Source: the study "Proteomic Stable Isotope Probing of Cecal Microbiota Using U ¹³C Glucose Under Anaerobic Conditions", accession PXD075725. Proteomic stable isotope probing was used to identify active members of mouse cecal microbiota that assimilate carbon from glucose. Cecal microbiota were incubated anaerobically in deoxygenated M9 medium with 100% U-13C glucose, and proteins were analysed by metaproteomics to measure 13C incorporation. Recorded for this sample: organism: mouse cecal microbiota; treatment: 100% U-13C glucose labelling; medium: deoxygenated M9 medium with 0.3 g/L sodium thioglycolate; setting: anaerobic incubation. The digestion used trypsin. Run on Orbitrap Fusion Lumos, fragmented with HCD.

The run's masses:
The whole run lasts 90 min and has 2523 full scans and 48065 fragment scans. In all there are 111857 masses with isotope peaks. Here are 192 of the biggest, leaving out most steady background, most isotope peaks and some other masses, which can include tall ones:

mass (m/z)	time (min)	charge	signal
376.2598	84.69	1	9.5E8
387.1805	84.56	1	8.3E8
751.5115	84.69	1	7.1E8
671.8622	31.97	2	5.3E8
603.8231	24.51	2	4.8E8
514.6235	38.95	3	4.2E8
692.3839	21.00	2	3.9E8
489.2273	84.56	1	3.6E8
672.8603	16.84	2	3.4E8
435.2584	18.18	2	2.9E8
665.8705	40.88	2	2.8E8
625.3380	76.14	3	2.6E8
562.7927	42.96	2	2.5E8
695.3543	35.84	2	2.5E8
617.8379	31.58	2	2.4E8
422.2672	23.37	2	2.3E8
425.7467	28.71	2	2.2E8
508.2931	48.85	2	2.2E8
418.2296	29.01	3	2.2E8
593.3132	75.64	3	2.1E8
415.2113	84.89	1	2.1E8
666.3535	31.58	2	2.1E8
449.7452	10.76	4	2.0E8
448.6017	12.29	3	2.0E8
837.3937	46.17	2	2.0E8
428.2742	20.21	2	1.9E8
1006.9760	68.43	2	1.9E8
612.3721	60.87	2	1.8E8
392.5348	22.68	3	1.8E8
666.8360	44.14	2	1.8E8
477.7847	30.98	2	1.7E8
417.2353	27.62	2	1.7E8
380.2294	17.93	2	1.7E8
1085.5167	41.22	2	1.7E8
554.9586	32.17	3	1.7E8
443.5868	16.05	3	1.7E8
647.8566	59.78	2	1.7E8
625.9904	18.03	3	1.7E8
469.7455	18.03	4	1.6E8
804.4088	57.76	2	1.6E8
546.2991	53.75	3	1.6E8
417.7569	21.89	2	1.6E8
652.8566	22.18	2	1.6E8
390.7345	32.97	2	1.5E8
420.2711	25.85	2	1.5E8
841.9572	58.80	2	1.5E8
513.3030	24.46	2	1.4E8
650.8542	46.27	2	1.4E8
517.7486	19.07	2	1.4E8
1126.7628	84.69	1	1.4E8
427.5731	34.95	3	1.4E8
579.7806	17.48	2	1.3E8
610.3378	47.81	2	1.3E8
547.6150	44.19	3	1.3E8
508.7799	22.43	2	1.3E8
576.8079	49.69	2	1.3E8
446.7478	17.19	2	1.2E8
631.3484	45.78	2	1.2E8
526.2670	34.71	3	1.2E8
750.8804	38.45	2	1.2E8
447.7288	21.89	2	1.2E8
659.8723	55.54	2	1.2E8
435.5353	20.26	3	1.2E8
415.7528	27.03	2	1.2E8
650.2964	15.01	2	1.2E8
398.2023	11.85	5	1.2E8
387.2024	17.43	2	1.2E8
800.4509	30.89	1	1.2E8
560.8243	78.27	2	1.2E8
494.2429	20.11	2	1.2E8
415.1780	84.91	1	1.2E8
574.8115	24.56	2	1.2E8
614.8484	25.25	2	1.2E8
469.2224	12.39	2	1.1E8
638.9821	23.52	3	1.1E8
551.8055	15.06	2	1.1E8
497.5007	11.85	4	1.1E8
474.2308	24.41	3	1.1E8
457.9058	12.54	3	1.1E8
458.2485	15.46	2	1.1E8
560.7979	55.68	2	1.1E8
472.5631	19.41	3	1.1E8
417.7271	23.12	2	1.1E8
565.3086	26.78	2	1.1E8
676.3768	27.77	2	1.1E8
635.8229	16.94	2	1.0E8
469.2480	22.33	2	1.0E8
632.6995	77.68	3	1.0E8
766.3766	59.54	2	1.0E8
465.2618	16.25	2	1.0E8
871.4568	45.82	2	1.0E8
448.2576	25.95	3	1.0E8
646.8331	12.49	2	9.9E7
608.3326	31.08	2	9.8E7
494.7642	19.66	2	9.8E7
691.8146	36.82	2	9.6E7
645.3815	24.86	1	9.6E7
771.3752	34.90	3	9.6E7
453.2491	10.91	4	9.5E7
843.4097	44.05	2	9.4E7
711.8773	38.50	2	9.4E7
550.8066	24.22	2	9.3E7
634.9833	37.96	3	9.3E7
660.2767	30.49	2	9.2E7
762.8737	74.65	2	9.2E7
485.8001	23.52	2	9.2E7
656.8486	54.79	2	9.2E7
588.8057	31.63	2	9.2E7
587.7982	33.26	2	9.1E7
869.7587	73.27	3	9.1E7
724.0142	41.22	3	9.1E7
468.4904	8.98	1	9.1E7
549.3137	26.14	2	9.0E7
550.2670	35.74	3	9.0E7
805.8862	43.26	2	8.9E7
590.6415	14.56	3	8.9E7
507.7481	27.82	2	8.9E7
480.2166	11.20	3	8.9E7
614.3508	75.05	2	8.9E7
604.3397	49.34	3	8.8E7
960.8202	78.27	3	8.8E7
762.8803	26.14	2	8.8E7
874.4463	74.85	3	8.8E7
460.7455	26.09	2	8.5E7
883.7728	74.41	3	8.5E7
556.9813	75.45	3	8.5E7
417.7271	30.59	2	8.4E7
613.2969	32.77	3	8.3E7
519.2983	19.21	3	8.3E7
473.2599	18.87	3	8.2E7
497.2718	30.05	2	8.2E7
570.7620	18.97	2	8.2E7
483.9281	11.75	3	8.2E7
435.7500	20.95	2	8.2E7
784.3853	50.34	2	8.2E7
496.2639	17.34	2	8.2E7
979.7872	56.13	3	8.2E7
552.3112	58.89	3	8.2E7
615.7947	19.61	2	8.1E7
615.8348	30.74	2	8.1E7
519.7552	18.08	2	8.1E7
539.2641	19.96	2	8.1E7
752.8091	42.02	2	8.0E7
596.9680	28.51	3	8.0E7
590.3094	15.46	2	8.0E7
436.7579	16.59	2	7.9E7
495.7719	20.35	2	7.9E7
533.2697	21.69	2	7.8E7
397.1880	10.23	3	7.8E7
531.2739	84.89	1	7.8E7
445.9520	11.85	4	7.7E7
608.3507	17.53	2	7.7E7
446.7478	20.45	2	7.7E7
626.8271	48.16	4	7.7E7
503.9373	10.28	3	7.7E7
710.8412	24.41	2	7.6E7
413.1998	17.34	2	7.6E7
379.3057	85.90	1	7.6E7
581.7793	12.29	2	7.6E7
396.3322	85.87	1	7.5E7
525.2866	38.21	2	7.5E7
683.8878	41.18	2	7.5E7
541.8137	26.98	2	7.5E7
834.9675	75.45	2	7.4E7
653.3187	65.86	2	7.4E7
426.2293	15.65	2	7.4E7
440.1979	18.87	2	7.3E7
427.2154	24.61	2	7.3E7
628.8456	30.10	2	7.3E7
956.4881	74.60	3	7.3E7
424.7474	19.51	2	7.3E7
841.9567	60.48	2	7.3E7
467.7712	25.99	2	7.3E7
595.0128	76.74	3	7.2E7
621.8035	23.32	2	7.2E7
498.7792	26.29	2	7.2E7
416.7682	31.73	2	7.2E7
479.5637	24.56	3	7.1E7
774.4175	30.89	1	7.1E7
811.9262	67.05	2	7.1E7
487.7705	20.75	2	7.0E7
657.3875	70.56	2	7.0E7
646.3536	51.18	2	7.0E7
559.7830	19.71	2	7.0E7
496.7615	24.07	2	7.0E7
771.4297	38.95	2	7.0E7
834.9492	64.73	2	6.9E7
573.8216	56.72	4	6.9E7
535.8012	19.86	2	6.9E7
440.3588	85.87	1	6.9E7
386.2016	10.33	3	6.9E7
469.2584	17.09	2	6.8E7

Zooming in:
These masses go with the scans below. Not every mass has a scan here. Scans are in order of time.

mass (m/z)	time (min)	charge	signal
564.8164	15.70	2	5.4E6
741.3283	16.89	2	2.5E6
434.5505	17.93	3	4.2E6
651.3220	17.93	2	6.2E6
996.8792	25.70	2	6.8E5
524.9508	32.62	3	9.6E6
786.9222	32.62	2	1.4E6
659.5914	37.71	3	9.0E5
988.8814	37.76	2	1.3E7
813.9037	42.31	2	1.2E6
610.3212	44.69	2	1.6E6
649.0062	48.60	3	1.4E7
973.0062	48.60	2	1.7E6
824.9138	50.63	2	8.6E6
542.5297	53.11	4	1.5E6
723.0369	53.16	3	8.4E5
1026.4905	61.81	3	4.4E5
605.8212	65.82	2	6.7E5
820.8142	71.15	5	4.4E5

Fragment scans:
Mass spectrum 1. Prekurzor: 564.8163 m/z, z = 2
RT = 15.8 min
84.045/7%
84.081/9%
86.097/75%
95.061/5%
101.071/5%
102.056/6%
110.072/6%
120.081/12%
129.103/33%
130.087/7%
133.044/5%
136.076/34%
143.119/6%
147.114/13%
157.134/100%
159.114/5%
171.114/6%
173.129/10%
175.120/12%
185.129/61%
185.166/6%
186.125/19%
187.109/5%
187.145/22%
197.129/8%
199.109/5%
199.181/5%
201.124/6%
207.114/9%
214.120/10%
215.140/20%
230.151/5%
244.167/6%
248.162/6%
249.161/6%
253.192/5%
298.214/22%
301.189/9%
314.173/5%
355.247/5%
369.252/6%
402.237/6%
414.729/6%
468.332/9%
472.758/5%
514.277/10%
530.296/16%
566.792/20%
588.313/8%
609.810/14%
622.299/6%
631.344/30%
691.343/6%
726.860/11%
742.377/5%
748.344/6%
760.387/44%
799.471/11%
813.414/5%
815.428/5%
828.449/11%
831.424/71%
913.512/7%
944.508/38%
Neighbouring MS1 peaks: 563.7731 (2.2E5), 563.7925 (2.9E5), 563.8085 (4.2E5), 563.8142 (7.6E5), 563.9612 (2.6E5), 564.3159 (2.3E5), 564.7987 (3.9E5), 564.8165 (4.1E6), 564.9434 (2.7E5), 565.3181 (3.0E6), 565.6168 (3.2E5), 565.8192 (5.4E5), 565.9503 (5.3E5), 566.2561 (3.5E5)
Best candidate: AIIAETGATGPK (prob. 99%)
Peak annotations: {"84.045": "Imm-E-H2O", "84.081": "Imm-K-NH3", "86.097": "Imm-L/I", "102.056": "Imm-E", "129.103": "y1-H2O", "130.087": "y1-NH3", "147.114": "y1", "157.134": "a2", "185.129": "b2", "244.167": "y2", "298.214": "b3", "301.189": "y3", "314.173": "int IAE", "369.252": "b4", "402.237": "y4", "472.758": "y10++", "530.296": "y6", "631.344": "y7", "742.377": "y8-H2O", "760.387": "y8", "813.414": "y9-H2O", "828.449": "b9", "831.424": "y9", "944.508": "y10"}

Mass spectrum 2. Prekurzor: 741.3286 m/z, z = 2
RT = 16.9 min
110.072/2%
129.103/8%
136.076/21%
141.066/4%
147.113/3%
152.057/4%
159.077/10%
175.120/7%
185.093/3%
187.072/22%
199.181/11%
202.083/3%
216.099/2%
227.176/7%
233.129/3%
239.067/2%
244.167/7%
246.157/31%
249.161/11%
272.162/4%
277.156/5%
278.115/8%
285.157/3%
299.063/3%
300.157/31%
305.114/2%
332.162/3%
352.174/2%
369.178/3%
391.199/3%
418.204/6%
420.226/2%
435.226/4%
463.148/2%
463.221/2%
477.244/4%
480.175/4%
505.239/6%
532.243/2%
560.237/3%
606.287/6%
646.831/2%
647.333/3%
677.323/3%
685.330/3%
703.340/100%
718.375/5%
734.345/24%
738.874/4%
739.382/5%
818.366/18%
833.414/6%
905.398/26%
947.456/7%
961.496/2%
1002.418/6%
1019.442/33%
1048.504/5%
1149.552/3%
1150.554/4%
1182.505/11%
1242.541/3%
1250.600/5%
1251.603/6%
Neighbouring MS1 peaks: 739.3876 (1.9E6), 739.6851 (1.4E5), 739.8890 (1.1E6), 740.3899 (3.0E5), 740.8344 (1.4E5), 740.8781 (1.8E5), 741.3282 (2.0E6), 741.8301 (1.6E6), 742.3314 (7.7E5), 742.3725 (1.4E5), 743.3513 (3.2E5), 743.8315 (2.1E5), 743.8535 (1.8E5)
Best candidate: GELYNSDPTSGDAR (prob. 99%)
Peak annotations: {"136.076": "Imm-Y", "159.077": "a2", "175.120": "y1", "187.072": "b2", "202.083": "int NS", "246.157": "y2", "249.161": "int LY-CO", "272.162": "a3", "277.156": "int LY", "278.115": "int YN", "300.157": "b3", "352.174": "y7++", "391.199": "int LYN", "418.204": "y4", "435.226": "a4", "463.221": "b4", "480.175": "int YNSD", "505.239": "y5", "560.237": "b5-NH3", "606.287": "y6", "685.330": "y7-H2O", "703.340": "y7", "818.366": "y8", "905.398": "y9", "1002.418": "y10-NH3", "1019.442": "y10", "1182.505": "y11"}

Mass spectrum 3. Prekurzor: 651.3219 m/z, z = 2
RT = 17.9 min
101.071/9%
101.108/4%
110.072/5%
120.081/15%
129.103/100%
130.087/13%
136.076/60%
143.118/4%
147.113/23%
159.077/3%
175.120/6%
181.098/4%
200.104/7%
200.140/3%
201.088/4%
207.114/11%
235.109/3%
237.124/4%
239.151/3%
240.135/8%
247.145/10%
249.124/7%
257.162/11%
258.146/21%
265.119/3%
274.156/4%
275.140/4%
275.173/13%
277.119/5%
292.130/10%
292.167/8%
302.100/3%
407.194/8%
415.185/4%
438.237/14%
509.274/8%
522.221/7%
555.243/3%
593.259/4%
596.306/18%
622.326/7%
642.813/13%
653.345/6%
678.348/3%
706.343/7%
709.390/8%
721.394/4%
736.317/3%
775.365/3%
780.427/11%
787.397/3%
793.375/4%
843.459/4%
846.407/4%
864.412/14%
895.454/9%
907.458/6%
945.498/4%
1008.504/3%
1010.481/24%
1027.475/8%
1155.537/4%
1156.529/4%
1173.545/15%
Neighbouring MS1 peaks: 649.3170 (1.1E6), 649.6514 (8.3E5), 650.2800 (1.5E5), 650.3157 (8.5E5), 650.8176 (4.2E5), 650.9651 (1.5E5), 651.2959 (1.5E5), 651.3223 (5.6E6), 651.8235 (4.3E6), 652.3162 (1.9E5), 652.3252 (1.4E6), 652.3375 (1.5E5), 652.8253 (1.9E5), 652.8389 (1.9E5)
Best candidate: KYDDALSAYQK (prob. 99%)
Peak annotations: {"101.071": "Imm-Q", "101.108": "a1", "129.103": "y1-H2O", "130.087": "y1-NH3", "136.076": "Imm-Y", "147.113": "y1", "159.077": "int SA", "207.114": "int AY-CO", "235.109": "int AY", "257.162": "y2-H2O", "258.146": "y2-NH3", "274.156": "b2-H2O", "275.140": "b2-NH3", "275.173": "y2", "292.130": "int YQ", "292.167": "b2", "302.100": "int DDA", "407.194": "b3", "415.185": "int DDAL", "438.237": "y3", "509.274": "y4", "522.221": "b4", "593.259": "b5", "596.306": "y5", "642.813": "precursor-NH3++", "678.348": "a6", "706.343": "b6", "709.390": "y6", "775.365": "b7-H2O", "780.427": "y7", "793.375": "b7", "846.407": "b8-H2O", "864.412": "b8", "895.454": "y8", "1010.481": "y9", "1027.475": "b9", "1155.537": "b10", "1156.529": "y10-NH3", "1173.545": "y10"}

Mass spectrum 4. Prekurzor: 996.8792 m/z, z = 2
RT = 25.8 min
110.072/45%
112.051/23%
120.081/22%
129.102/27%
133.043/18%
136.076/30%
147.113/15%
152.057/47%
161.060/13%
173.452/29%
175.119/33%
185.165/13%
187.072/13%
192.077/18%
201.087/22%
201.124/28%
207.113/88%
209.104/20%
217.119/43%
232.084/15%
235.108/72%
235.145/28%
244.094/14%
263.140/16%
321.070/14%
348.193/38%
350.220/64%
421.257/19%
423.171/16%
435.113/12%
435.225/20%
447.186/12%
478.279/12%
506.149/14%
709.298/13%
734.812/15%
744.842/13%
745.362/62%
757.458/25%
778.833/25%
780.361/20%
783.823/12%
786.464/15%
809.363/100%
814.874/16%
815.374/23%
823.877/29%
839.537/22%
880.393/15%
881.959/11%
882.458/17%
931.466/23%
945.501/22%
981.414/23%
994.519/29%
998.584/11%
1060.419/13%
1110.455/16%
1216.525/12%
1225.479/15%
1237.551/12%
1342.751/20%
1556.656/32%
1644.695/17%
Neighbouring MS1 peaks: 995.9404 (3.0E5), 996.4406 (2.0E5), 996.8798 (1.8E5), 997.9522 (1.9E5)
Best candidate: YVC(+57.02)C(+57.02)NADEGDPGAFM(+15.99)DR (prob. 90%)
Peak annotations: {"120.081": "Imm-F", "133.043": "Imm-C(cam)", "136.076": "Imm-Y", "175.119": "y1", "235.145": "a2", "263.140": "b2", "423.171": "b3", "745.362": "y7-CH4SO", "809.363": "y7", "981.414": "y9", "1110.455": "y10", "1225.479": "y11"}

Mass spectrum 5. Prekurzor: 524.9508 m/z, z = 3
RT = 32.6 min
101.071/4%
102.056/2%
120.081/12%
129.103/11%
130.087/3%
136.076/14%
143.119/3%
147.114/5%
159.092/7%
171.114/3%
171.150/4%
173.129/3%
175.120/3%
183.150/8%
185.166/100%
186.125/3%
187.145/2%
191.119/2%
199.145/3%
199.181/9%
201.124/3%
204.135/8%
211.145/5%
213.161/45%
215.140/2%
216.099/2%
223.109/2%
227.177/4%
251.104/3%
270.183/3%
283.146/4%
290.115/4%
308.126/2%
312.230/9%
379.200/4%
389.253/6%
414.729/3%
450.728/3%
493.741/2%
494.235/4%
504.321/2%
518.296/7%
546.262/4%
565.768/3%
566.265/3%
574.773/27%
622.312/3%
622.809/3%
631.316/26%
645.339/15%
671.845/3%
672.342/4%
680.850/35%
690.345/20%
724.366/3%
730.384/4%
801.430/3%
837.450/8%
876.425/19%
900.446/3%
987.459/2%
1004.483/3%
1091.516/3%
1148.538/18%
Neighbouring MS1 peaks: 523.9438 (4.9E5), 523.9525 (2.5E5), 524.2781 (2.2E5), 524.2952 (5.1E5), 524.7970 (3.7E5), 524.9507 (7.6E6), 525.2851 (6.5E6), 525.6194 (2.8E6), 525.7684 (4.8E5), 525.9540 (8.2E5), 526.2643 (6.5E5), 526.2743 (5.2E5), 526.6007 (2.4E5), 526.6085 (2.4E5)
Best candidate: LVVIGSQWGDEGKGK (prob. 99%)
Peak annotations: {"101.071": "Imm-Q", "102.056": "Imm-E", "129.103": "y1-H2O", "130.087": "y1-NH3", "143.119": "int IG-CO", "147.114": "y1", "159.092": "Imm-W", "171.114": "int IG", "171.150": "int VV-CO", "185.166": "a2", "186.125": "y2-H2O", "199.145": "int VV", "204.135": "y2", "213.161": "b2", "216.099": "int SQ", "270.183": "int VIG", "312.230": "b3", "389.253": "y4", "493.741": "y9-H2O++", "494.235": "y9-NH3++", "518.296": "y5", "546.262": "y10++", "565.768": "y11-H2O++", "566.265": "y11-NH3++", "574.773": "y11++", "622.312": "y12-H2O++", "622.809": "y12-H2O++ M+1", "631.316": "y12++", "671.845": "y13-H2O++", "672.342": "y13-H2O++ M+1", "680.850": "y13++", "690.345": "y7", "730.384": "y14++", "876.425": "y8", "987.459": "y9-NH3", "1004.483": "y9", "1091.516": "y10", "1148.538": "y11"}

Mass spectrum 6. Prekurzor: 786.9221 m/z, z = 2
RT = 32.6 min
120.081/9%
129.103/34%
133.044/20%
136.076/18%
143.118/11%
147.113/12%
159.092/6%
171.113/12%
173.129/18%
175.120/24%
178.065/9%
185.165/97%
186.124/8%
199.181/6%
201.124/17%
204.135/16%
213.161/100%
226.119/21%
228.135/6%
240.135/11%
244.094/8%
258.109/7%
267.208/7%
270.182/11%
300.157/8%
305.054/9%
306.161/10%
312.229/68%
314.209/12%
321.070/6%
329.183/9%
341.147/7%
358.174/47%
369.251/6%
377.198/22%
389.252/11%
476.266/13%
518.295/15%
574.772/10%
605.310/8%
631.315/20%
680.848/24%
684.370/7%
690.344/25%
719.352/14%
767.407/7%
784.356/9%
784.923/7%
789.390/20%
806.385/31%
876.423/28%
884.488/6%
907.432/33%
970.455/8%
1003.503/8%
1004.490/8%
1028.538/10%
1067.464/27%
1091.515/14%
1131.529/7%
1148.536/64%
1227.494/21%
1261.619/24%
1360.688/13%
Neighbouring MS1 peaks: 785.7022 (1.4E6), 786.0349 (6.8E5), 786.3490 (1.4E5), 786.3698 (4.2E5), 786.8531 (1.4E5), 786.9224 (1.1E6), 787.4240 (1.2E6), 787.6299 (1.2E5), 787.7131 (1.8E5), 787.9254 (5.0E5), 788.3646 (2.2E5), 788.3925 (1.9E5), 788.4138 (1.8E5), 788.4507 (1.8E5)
Same neutral mass as scan 5, in a different charge state and at about the same time. Recurring here: that scan's y7, y8, y9, y10, y11, y11++, y12++ and y13++.
Best candidate: LVVIGSQWGDEGKGK (prob. 99%)
Peak annotations: {"129.103": "y1-H2O", "143.118": "int IG-CO", "147.113": "y1", "159.092": "Imm-W", "171.113": "int IG", "185.165": "a2", "186.124": "y2-H2O", "204.135": "y2", "213.161": "b2", "270.182": "int VIG", "312.229": "b3", "369.251": "int VVIG", "389.252": "y4", "518.295": "y5", "574.772": "y11++", "631.315": "y12++", "680.848": "y13++", "690.344": "y7", "876.423": "y8", "1004.490": "y9", "1091.515": "y10", "1148.536": "y11", "1261.619": "y12", "1360.688": "y13"}

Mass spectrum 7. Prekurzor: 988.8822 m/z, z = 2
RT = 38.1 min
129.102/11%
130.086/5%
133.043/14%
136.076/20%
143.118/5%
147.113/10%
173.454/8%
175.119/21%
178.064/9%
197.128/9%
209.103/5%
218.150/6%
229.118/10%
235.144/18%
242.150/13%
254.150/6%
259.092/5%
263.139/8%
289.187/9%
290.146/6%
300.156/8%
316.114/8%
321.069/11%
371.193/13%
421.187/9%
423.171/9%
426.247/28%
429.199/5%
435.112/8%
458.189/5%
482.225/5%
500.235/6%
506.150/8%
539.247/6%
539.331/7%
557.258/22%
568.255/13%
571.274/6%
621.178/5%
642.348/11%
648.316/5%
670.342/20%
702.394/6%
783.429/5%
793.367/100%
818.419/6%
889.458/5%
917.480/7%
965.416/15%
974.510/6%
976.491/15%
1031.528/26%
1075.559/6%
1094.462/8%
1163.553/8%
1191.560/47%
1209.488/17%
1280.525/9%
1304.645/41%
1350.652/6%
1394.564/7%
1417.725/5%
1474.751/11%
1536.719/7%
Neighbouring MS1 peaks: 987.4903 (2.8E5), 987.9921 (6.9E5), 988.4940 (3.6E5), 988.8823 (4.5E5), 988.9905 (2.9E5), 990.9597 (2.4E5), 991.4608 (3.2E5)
Against scan 4, this peptide measures about 15.99 Da lighter. Recurring here: scan 4's b2, b3 and y1. Moved by the same mass: scan 4's y7 to 793.367, y9 to 965.416, y10 to 1094.462, y11 to 1209.488.
Best candidate: YVC(+57.02)C(+57.02)NADEGDPGAFMDR (prob. 99%)
Peak annotations: {"133.043": "Imm-C(cam)", "136.076": "Imm-Y", "175.119": "y1", "235.144": "a2", "263.139": "b2", "290.146": "y2", "316.114": "int ADE", "421.187": "y3", "423.171": "b3", "435.112": "int C(+57.02)C(+57.02)N", "506.150": "int C(+57.02)C(+57.02)NA", "568.255": "y4", "793.367": "y7", "965.416": "y9", "1094.462": "y10", "1209.488": "y11", "1280.525": "y12", "1394.564": "y13"}

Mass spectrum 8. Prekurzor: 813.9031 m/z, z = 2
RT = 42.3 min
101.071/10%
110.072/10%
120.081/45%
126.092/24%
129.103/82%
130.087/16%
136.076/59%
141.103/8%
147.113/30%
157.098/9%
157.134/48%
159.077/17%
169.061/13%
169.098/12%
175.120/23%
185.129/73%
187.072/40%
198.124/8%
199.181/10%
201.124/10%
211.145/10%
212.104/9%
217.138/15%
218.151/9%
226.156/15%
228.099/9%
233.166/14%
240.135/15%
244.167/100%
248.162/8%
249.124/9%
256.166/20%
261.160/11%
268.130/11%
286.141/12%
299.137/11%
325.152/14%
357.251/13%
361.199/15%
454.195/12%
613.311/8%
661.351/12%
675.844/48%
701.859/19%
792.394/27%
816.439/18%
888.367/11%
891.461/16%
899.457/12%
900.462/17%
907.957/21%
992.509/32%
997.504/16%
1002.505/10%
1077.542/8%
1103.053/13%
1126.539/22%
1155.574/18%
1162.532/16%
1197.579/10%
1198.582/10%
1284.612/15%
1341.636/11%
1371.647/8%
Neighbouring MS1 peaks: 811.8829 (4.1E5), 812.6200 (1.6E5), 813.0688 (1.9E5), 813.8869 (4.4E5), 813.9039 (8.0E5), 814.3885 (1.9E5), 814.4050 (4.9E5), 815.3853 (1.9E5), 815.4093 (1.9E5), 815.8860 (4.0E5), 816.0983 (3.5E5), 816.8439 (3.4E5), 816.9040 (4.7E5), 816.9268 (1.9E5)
Best candidate: IAASSAEDNFTYIPK (prob. 99%)
Peak annotations: {"120.081": "Imm-F", "129.103": "y1-H2O", "130.087": "y1-NH3", "136.076": "Imm-Y", "147.113": "y1", "157.134": "a2", "185.129": "b2", "226.156": "y2-H2O", "244.167": "y2", "256.166": "b3", "357.251": "y3", "997.504": "y8", "1126.539": "y9", "1197.579": "y10", "1198.582": "y10 M+1", "1284.612": "y11", "1371.647": "y12"}

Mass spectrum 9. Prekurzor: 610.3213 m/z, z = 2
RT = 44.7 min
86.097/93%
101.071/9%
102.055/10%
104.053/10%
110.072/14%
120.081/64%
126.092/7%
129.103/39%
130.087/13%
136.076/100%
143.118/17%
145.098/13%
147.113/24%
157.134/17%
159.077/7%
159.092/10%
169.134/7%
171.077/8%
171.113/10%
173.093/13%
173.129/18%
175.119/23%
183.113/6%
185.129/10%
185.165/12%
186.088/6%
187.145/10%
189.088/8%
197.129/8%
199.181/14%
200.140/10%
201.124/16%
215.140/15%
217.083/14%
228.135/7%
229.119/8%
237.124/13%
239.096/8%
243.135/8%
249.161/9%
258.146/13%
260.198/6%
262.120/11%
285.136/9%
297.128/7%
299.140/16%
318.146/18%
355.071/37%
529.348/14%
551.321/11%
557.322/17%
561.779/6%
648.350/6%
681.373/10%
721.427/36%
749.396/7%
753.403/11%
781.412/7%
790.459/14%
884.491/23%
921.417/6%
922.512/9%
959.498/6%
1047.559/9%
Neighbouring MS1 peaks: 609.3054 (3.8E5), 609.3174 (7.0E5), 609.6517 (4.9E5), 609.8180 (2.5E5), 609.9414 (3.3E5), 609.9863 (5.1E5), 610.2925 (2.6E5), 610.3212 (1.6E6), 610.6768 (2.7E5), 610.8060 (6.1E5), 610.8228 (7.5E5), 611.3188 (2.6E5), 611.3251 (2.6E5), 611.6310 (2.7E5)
Best candidate: ATYYGIGYALK (prob. 99%)
Peak annotations: {"86.097": "Imm-L/I", "129.103": "y1-H2O", "130.087": "y1-NH3", "136.076": "Imm-Y", "145.098": "a2", "147.113": "y1", "173.093": "b2", "228.135": "int GIG", "260.198": "y2", "318.146": "b3-H2O", "551.321": "y5", "721.427": "y7", "884.491": "y8", "1047.559": "y9"}

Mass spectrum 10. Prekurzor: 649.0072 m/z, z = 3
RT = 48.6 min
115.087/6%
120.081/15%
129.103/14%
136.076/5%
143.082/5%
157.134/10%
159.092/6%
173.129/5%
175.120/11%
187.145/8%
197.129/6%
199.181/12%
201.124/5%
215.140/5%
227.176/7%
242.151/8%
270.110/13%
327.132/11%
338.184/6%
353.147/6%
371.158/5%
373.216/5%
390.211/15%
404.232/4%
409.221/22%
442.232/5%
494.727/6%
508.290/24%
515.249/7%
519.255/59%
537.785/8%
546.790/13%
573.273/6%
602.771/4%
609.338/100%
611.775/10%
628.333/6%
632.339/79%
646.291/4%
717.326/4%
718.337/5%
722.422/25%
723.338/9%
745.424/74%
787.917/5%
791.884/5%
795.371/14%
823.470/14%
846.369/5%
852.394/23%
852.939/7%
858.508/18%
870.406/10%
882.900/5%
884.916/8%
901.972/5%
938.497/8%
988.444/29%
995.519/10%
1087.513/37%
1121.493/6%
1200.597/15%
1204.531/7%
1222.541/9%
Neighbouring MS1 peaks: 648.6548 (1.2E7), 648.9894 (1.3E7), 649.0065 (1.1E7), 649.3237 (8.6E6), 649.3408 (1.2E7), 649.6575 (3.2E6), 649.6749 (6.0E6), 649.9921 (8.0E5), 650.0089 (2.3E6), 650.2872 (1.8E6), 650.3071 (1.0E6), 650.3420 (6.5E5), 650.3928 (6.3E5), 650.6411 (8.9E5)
Best candidate: AAVEAMKDGDVILLENTR (prob. 99%)
Peak annotations: {"115.087": "a2", "143.082": "b2", "175.120": "y1", "199.181": "int IL-CO", "227.176": "int IL", "242.151": "b3", "373.216": "y6++", "390.211": "y3", "442.232": "b5", "494.727": "b10++", "519.255": "y4", "573.273": "b6", "632.339": "y5", "745.424": "y6", "787.917": "y14++", "858.508": "y7", "901.972": "y16++", "988.444": "b10", "1087.513": "b11", "1200.597": "b12"}
Apparently also in the isolation window: KQFDEFGPGDTITVAYR, 3+, precursor 648.66. Ions: y2 338.184, b3 404.232, y3 409.221, y4 508.290, y5 609.338, y6 722.422, b6 795.371, y7 823.470, b7 852.394, y8 938.497, y9 995.519, b10 1121.493, b11 1222.541

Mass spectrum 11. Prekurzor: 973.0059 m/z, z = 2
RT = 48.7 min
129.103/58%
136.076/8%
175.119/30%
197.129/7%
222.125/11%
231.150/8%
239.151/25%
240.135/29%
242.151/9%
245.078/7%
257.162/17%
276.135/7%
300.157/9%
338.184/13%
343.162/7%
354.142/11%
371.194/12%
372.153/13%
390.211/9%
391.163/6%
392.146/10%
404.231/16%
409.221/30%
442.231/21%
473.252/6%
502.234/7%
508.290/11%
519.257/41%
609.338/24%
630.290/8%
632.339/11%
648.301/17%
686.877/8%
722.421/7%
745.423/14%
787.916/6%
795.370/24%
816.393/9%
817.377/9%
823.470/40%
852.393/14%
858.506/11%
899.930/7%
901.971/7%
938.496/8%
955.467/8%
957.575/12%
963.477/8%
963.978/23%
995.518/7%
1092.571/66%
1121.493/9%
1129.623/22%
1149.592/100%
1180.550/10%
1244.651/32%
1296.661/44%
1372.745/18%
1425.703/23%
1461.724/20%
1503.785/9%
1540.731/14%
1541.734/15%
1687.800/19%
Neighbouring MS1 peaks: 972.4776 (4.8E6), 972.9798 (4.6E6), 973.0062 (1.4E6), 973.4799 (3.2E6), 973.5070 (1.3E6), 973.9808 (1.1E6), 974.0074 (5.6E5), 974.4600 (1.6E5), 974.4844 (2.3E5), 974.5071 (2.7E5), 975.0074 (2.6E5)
The same neutral mass as scan 10, at another charge and at about the same time. Recurring here: scan 10's y1, y3, y4, y5, y6, y7, y14++ and y16++.
Best candidate: AAVEAMKDGDVILLENTR (prob. 99%)
Peak annotations: {"175.119": "y1", "242.151": "b3", "300.157": "int AVE", "371.194": "b4", "390.211": "y3", "442.231": "b5", "519.257": "y4", "632.339": "y5", "686.877": "y12++", "745.423": "y6", "787.916": "y14++", "816.393": "b8", "858.506": "y7", "901.971": "y16++", "957.575": "y8", "1129.623": "y10", "1244.651": "y11", "1296.661": "b13-NH3", "1372.745": "y12", "1503.785": "y13"}
Apparently also in the isolation window: KQFDEFGPGDTITVAYR, 2+, precursor 972.48. Ions: b2 257.162, y2 338.184, b3 404.231, y3 409.221, y4 508.290, y5 609.338, b5 648.301, y6 722.421, b6 795.370, y7 823.470, b7 852.393, y8 938.496, y9 995.518, y10 1092.571, b10 1121.493, y11 1149.592, y13 1425.703, y14 1540.731, y15 1687.800

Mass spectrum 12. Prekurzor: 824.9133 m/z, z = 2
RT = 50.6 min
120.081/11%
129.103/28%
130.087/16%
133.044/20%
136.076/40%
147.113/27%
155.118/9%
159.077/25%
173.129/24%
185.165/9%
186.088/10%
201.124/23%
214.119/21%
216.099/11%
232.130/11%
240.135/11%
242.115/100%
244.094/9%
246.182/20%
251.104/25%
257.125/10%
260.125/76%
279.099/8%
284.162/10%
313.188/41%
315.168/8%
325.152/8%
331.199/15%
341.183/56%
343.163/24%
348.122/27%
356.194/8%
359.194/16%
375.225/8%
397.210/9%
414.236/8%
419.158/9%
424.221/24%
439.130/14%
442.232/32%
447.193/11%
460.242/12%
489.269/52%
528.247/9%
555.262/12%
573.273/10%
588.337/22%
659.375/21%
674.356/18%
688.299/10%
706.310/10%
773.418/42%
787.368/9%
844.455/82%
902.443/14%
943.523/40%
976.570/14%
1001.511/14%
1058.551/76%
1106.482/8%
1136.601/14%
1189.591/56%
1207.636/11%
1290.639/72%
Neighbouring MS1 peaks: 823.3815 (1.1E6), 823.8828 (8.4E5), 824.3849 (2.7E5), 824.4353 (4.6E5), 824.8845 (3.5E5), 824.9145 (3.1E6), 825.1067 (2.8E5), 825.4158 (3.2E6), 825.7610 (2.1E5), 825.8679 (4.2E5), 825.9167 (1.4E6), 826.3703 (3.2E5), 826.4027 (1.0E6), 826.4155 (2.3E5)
Best candidate: TGTVTMDVANAVNEVK (prob. 99%)
Peak annotations: {"129.103": "y1-H2O", "130.087": "y1-NH3", "147.113": "y1", "159.077": "b2", "173.129": "int TV-CO", "186.088": "int AN", "201.124": "int TV", "214.119": "int VN", "216.099": "int NE-CO", "232.130": "a3", "242.115": "b3-H2O", "244.094": "int NE", "246.182": "y2", "257.125": "int ANA", "260.125": "b3", "325.152": "int VNE-H2O", "331.199": "a4", "341.183": "b4-H2O", "343.163": "int VNE", "348.122": "int TMD", "356.194": "int VANA", "359.194": "b4", "375.225": "y3", "442.232": "b5-H2O", "447.193": "int VTMD", "460.242": "b5", "489.269": "y4", "573.273": "b6-H2O", "588.337": "y5", "659.375": "y6", "688.299": "b7-H2O", "706.310": "b7", "773.418": "y7", "787.368": "b8-H2O", "844.455": "y8", "943.523": "y9", "1058.551": "y10", "1189.591": "y11", "1290.639": "y12"}

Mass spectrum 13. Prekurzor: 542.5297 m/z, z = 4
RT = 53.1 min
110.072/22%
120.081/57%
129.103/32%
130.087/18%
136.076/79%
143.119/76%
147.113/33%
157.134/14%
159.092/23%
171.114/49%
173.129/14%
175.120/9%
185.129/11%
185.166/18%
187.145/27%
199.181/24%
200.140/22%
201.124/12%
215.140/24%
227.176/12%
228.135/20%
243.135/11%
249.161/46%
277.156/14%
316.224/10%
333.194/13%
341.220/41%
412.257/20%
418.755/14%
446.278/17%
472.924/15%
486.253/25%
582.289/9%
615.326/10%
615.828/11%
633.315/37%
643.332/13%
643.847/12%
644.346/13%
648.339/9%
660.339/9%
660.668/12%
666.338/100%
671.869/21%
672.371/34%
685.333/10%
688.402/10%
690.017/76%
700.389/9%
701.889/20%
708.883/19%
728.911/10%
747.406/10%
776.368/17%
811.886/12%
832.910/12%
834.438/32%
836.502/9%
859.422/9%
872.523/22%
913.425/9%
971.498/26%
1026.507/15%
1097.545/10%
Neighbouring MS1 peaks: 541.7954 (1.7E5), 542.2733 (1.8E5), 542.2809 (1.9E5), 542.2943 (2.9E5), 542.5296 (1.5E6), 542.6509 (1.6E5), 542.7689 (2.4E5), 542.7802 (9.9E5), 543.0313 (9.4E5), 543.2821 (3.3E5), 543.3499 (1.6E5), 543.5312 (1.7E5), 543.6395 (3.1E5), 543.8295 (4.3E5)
Best candidate: VAVADRENPMIHSVSDLWK (prob. 99%)
Peak annotations: {"110.072": "Imm-H", "129.103": "y1-H2O", "130.087": "y1-NH3", "143.119": "a2", "147.113": "y1", "159.092": "Imm-W", "171.114": "b2", "333.194": "y2", "341.220": "b4", "446.278": "y3", "486.253": "y8++", "633.315": "y16+++", "648.339": "y5", "666.338": "y17+++", "690.017": "y18+++", "747.406": "y6", "834.438": "y7", "971.498": "y8"}

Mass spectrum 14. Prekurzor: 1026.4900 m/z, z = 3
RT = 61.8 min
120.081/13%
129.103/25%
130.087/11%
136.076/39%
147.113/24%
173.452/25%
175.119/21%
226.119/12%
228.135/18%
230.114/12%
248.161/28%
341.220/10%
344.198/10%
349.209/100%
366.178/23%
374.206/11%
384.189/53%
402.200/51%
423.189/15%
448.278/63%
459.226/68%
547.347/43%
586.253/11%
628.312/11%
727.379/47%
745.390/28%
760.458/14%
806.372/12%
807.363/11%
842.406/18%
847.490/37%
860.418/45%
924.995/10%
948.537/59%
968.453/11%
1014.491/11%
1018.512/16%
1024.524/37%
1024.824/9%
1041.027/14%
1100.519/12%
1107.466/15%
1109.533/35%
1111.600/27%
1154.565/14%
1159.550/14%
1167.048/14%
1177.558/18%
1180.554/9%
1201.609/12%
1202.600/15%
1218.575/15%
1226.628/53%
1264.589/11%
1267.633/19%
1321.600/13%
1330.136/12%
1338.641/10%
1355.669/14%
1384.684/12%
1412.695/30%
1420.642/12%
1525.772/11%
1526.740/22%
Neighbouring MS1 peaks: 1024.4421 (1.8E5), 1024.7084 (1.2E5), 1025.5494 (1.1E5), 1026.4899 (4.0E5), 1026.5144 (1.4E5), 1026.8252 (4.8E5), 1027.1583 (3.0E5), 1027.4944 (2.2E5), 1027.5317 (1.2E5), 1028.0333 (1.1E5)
Best candidate: ATAGTPFVDPGYSSSLNGEDYTSNVVVTTK (prob. 99%)
Peak annotations: {"120.081": "Imm-F", "129.103": "y1-H2O", "130.087": "y1-NH3", "136.076": "Imm-Y", "147.113": "y1", "226.119": "b3-H2O", "228.135": "int LN", "230.114": "int TAG", "248.161": "y2", "344.198": "int PFV", "349.209": "y3", "374.206": "a5", "384.189": "b5-H2O", "402.200": "b5", "448.278": "y4", "459.226": "int PFVD", "547.347": "y5", "628.312": "b7-H2O", "727.379": "b8-H2O", "745.390": "b8", "760.458": "y7", "842.406": "b9-H2O", "847.490": "y8", "860.418": "b9", "948.537": "y9", "1014.491": "b11", "1100.519": "y21-H2O++", "1109.533": "y21++", "1111.600": "y10", "1159.550": "b12-H2O", "1167.048": "y22++", "1177.558": "b12", "1226.628": "y11", "1264.589": "b13", "1330.136": "y25-NH3++", "1338.641": "y25++", "1355.669": "y12", "1412.695": "y13", "1420.642": "b15-H2O", "1526.740": "y14"}

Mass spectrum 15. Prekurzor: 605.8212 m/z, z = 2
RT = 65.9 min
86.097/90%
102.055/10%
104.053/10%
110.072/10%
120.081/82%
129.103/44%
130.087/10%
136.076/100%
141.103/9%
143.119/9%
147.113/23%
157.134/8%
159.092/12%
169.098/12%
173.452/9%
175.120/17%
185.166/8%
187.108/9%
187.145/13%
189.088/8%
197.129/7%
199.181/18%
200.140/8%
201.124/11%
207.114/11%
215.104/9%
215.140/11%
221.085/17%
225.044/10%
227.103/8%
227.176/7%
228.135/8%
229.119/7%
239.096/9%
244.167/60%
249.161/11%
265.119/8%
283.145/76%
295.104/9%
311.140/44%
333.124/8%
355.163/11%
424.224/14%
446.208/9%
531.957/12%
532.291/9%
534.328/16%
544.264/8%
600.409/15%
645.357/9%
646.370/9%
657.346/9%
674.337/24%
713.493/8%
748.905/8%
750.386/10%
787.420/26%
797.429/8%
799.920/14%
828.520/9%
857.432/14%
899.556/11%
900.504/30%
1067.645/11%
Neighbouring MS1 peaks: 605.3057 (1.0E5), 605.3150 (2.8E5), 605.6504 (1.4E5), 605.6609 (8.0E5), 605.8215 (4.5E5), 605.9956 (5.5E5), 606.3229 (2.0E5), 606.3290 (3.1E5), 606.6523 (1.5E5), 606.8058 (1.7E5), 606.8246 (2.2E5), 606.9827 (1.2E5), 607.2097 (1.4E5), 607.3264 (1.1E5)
Best candidate: FYLLSDLDPK (prob. 99%)
Peak annotations: {"86.097": "Imm-L/I", "120.081": "Imm-F", "129.103": "y1-H2O", "130.087": "y1-NH3", "136.076": "Imm-Y", "147.113": "y1", "199.181": "int LL-CO", "201.124": "int LS", "227.176": "int LL", "229.119": "int DL", "244.167": "y2", "283.145": "a2", "311.140": "b2", "424.224": "b3", "532.291": "y9++", "674.337": "y6", "787.420": "y7", "900.504": "y8"}
Apparently also in the isolation window: M(+15.99)GGALSNTPAADLGAIVIK, 3+, precursor 605.66. Ions: b4 333.124, b5 446.208, y6 600.409, y7 713.493, y8 828.520, y9 899.556, y11 1067.645

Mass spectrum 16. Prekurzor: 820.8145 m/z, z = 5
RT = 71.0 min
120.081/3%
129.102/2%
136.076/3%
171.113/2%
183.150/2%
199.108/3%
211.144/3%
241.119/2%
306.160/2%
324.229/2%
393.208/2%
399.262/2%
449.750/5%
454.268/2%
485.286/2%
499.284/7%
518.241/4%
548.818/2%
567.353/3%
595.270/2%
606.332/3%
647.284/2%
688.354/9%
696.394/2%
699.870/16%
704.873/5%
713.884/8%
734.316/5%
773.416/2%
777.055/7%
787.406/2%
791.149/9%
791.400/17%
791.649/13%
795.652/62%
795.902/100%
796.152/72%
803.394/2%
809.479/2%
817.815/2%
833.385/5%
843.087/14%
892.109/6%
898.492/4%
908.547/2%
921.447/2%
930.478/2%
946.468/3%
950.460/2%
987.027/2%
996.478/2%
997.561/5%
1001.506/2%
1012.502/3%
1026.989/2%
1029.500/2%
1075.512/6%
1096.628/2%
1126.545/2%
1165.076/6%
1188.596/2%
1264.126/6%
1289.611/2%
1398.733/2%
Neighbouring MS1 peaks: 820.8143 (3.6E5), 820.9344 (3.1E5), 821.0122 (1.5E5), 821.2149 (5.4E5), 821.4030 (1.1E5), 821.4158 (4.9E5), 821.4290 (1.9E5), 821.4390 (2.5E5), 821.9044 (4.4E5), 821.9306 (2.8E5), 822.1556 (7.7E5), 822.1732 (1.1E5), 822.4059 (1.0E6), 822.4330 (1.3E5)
Best candidate: VAHSHGVPLVVDNTFPTPINC(+57.02)RPFEWGADIVTHSTTK (prob. 90%)
Peak annotations: {"120.081": "Imm-F", "129.102": "y1-H2O", "171.113": "b2", "393.208": "b8++", "449.750": "b9++", "499.284": "b10++", "548.818": "b11++", "606.332": "b12++", "688.354": "b7", "704.873": "b14-H2O++", "713.884": "b14++", "773.416": "y7", "777.055": "y20+++", "787.406": "b15++", "843.087": "y22+++", "892.109": "y23+++", "898.492": "b9", "997.561": "b10", "1096.628": "b11", "1165.076": "y20++", "1264.126": "y22++"}

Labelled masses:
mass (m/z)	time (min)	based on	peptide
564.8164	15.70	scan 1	AIIAETGATGPK
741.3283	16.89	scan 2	GELYNSDPTSGDAR
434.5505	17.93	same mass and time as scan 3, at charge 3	KYDDALSAYQK
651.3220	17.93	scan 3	KYDDALSAYQK
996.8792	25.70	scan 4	YVC(+57.02)C(+57.02)NADEGDPGAFM(+15.99)DR
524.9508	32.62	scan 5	LVVIGSQWGDEGKGK
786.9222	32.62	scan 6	LVVIGSQWGDEGKGK
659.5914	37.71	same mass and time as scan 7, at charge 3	YVC(+57.02)C(+57.02)NADEGDPGAFMDR
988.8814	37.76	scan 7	YVC(+57.02)C(+57.02)NADEGDPGAFMDR
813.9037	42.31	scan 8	IAASSAEDNFTYIPK
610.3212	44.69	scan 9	ATYYGIGYALK
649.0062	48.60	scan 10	AAVEAMKDGDVILLENTR
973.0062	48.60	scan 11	AAVEAMKDGDVILLENTR
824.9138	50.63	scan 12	TGTVTMDVANAVNEVK
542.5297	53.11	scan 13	VAVADRENPMIHSVSDLWK
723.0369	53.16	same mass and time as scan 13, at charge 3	VAVADRENPMIHSVSDLWK
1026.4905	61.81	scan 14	ATAGTPFVDPGYSSSLNGEDYTSNVVVTTK
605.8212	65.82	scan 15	FYLLSDLDPK
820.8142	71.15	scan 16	VAHSHGVPLVVDNTFPTPINC(+57.02)RPFEWGADIVTHSTTK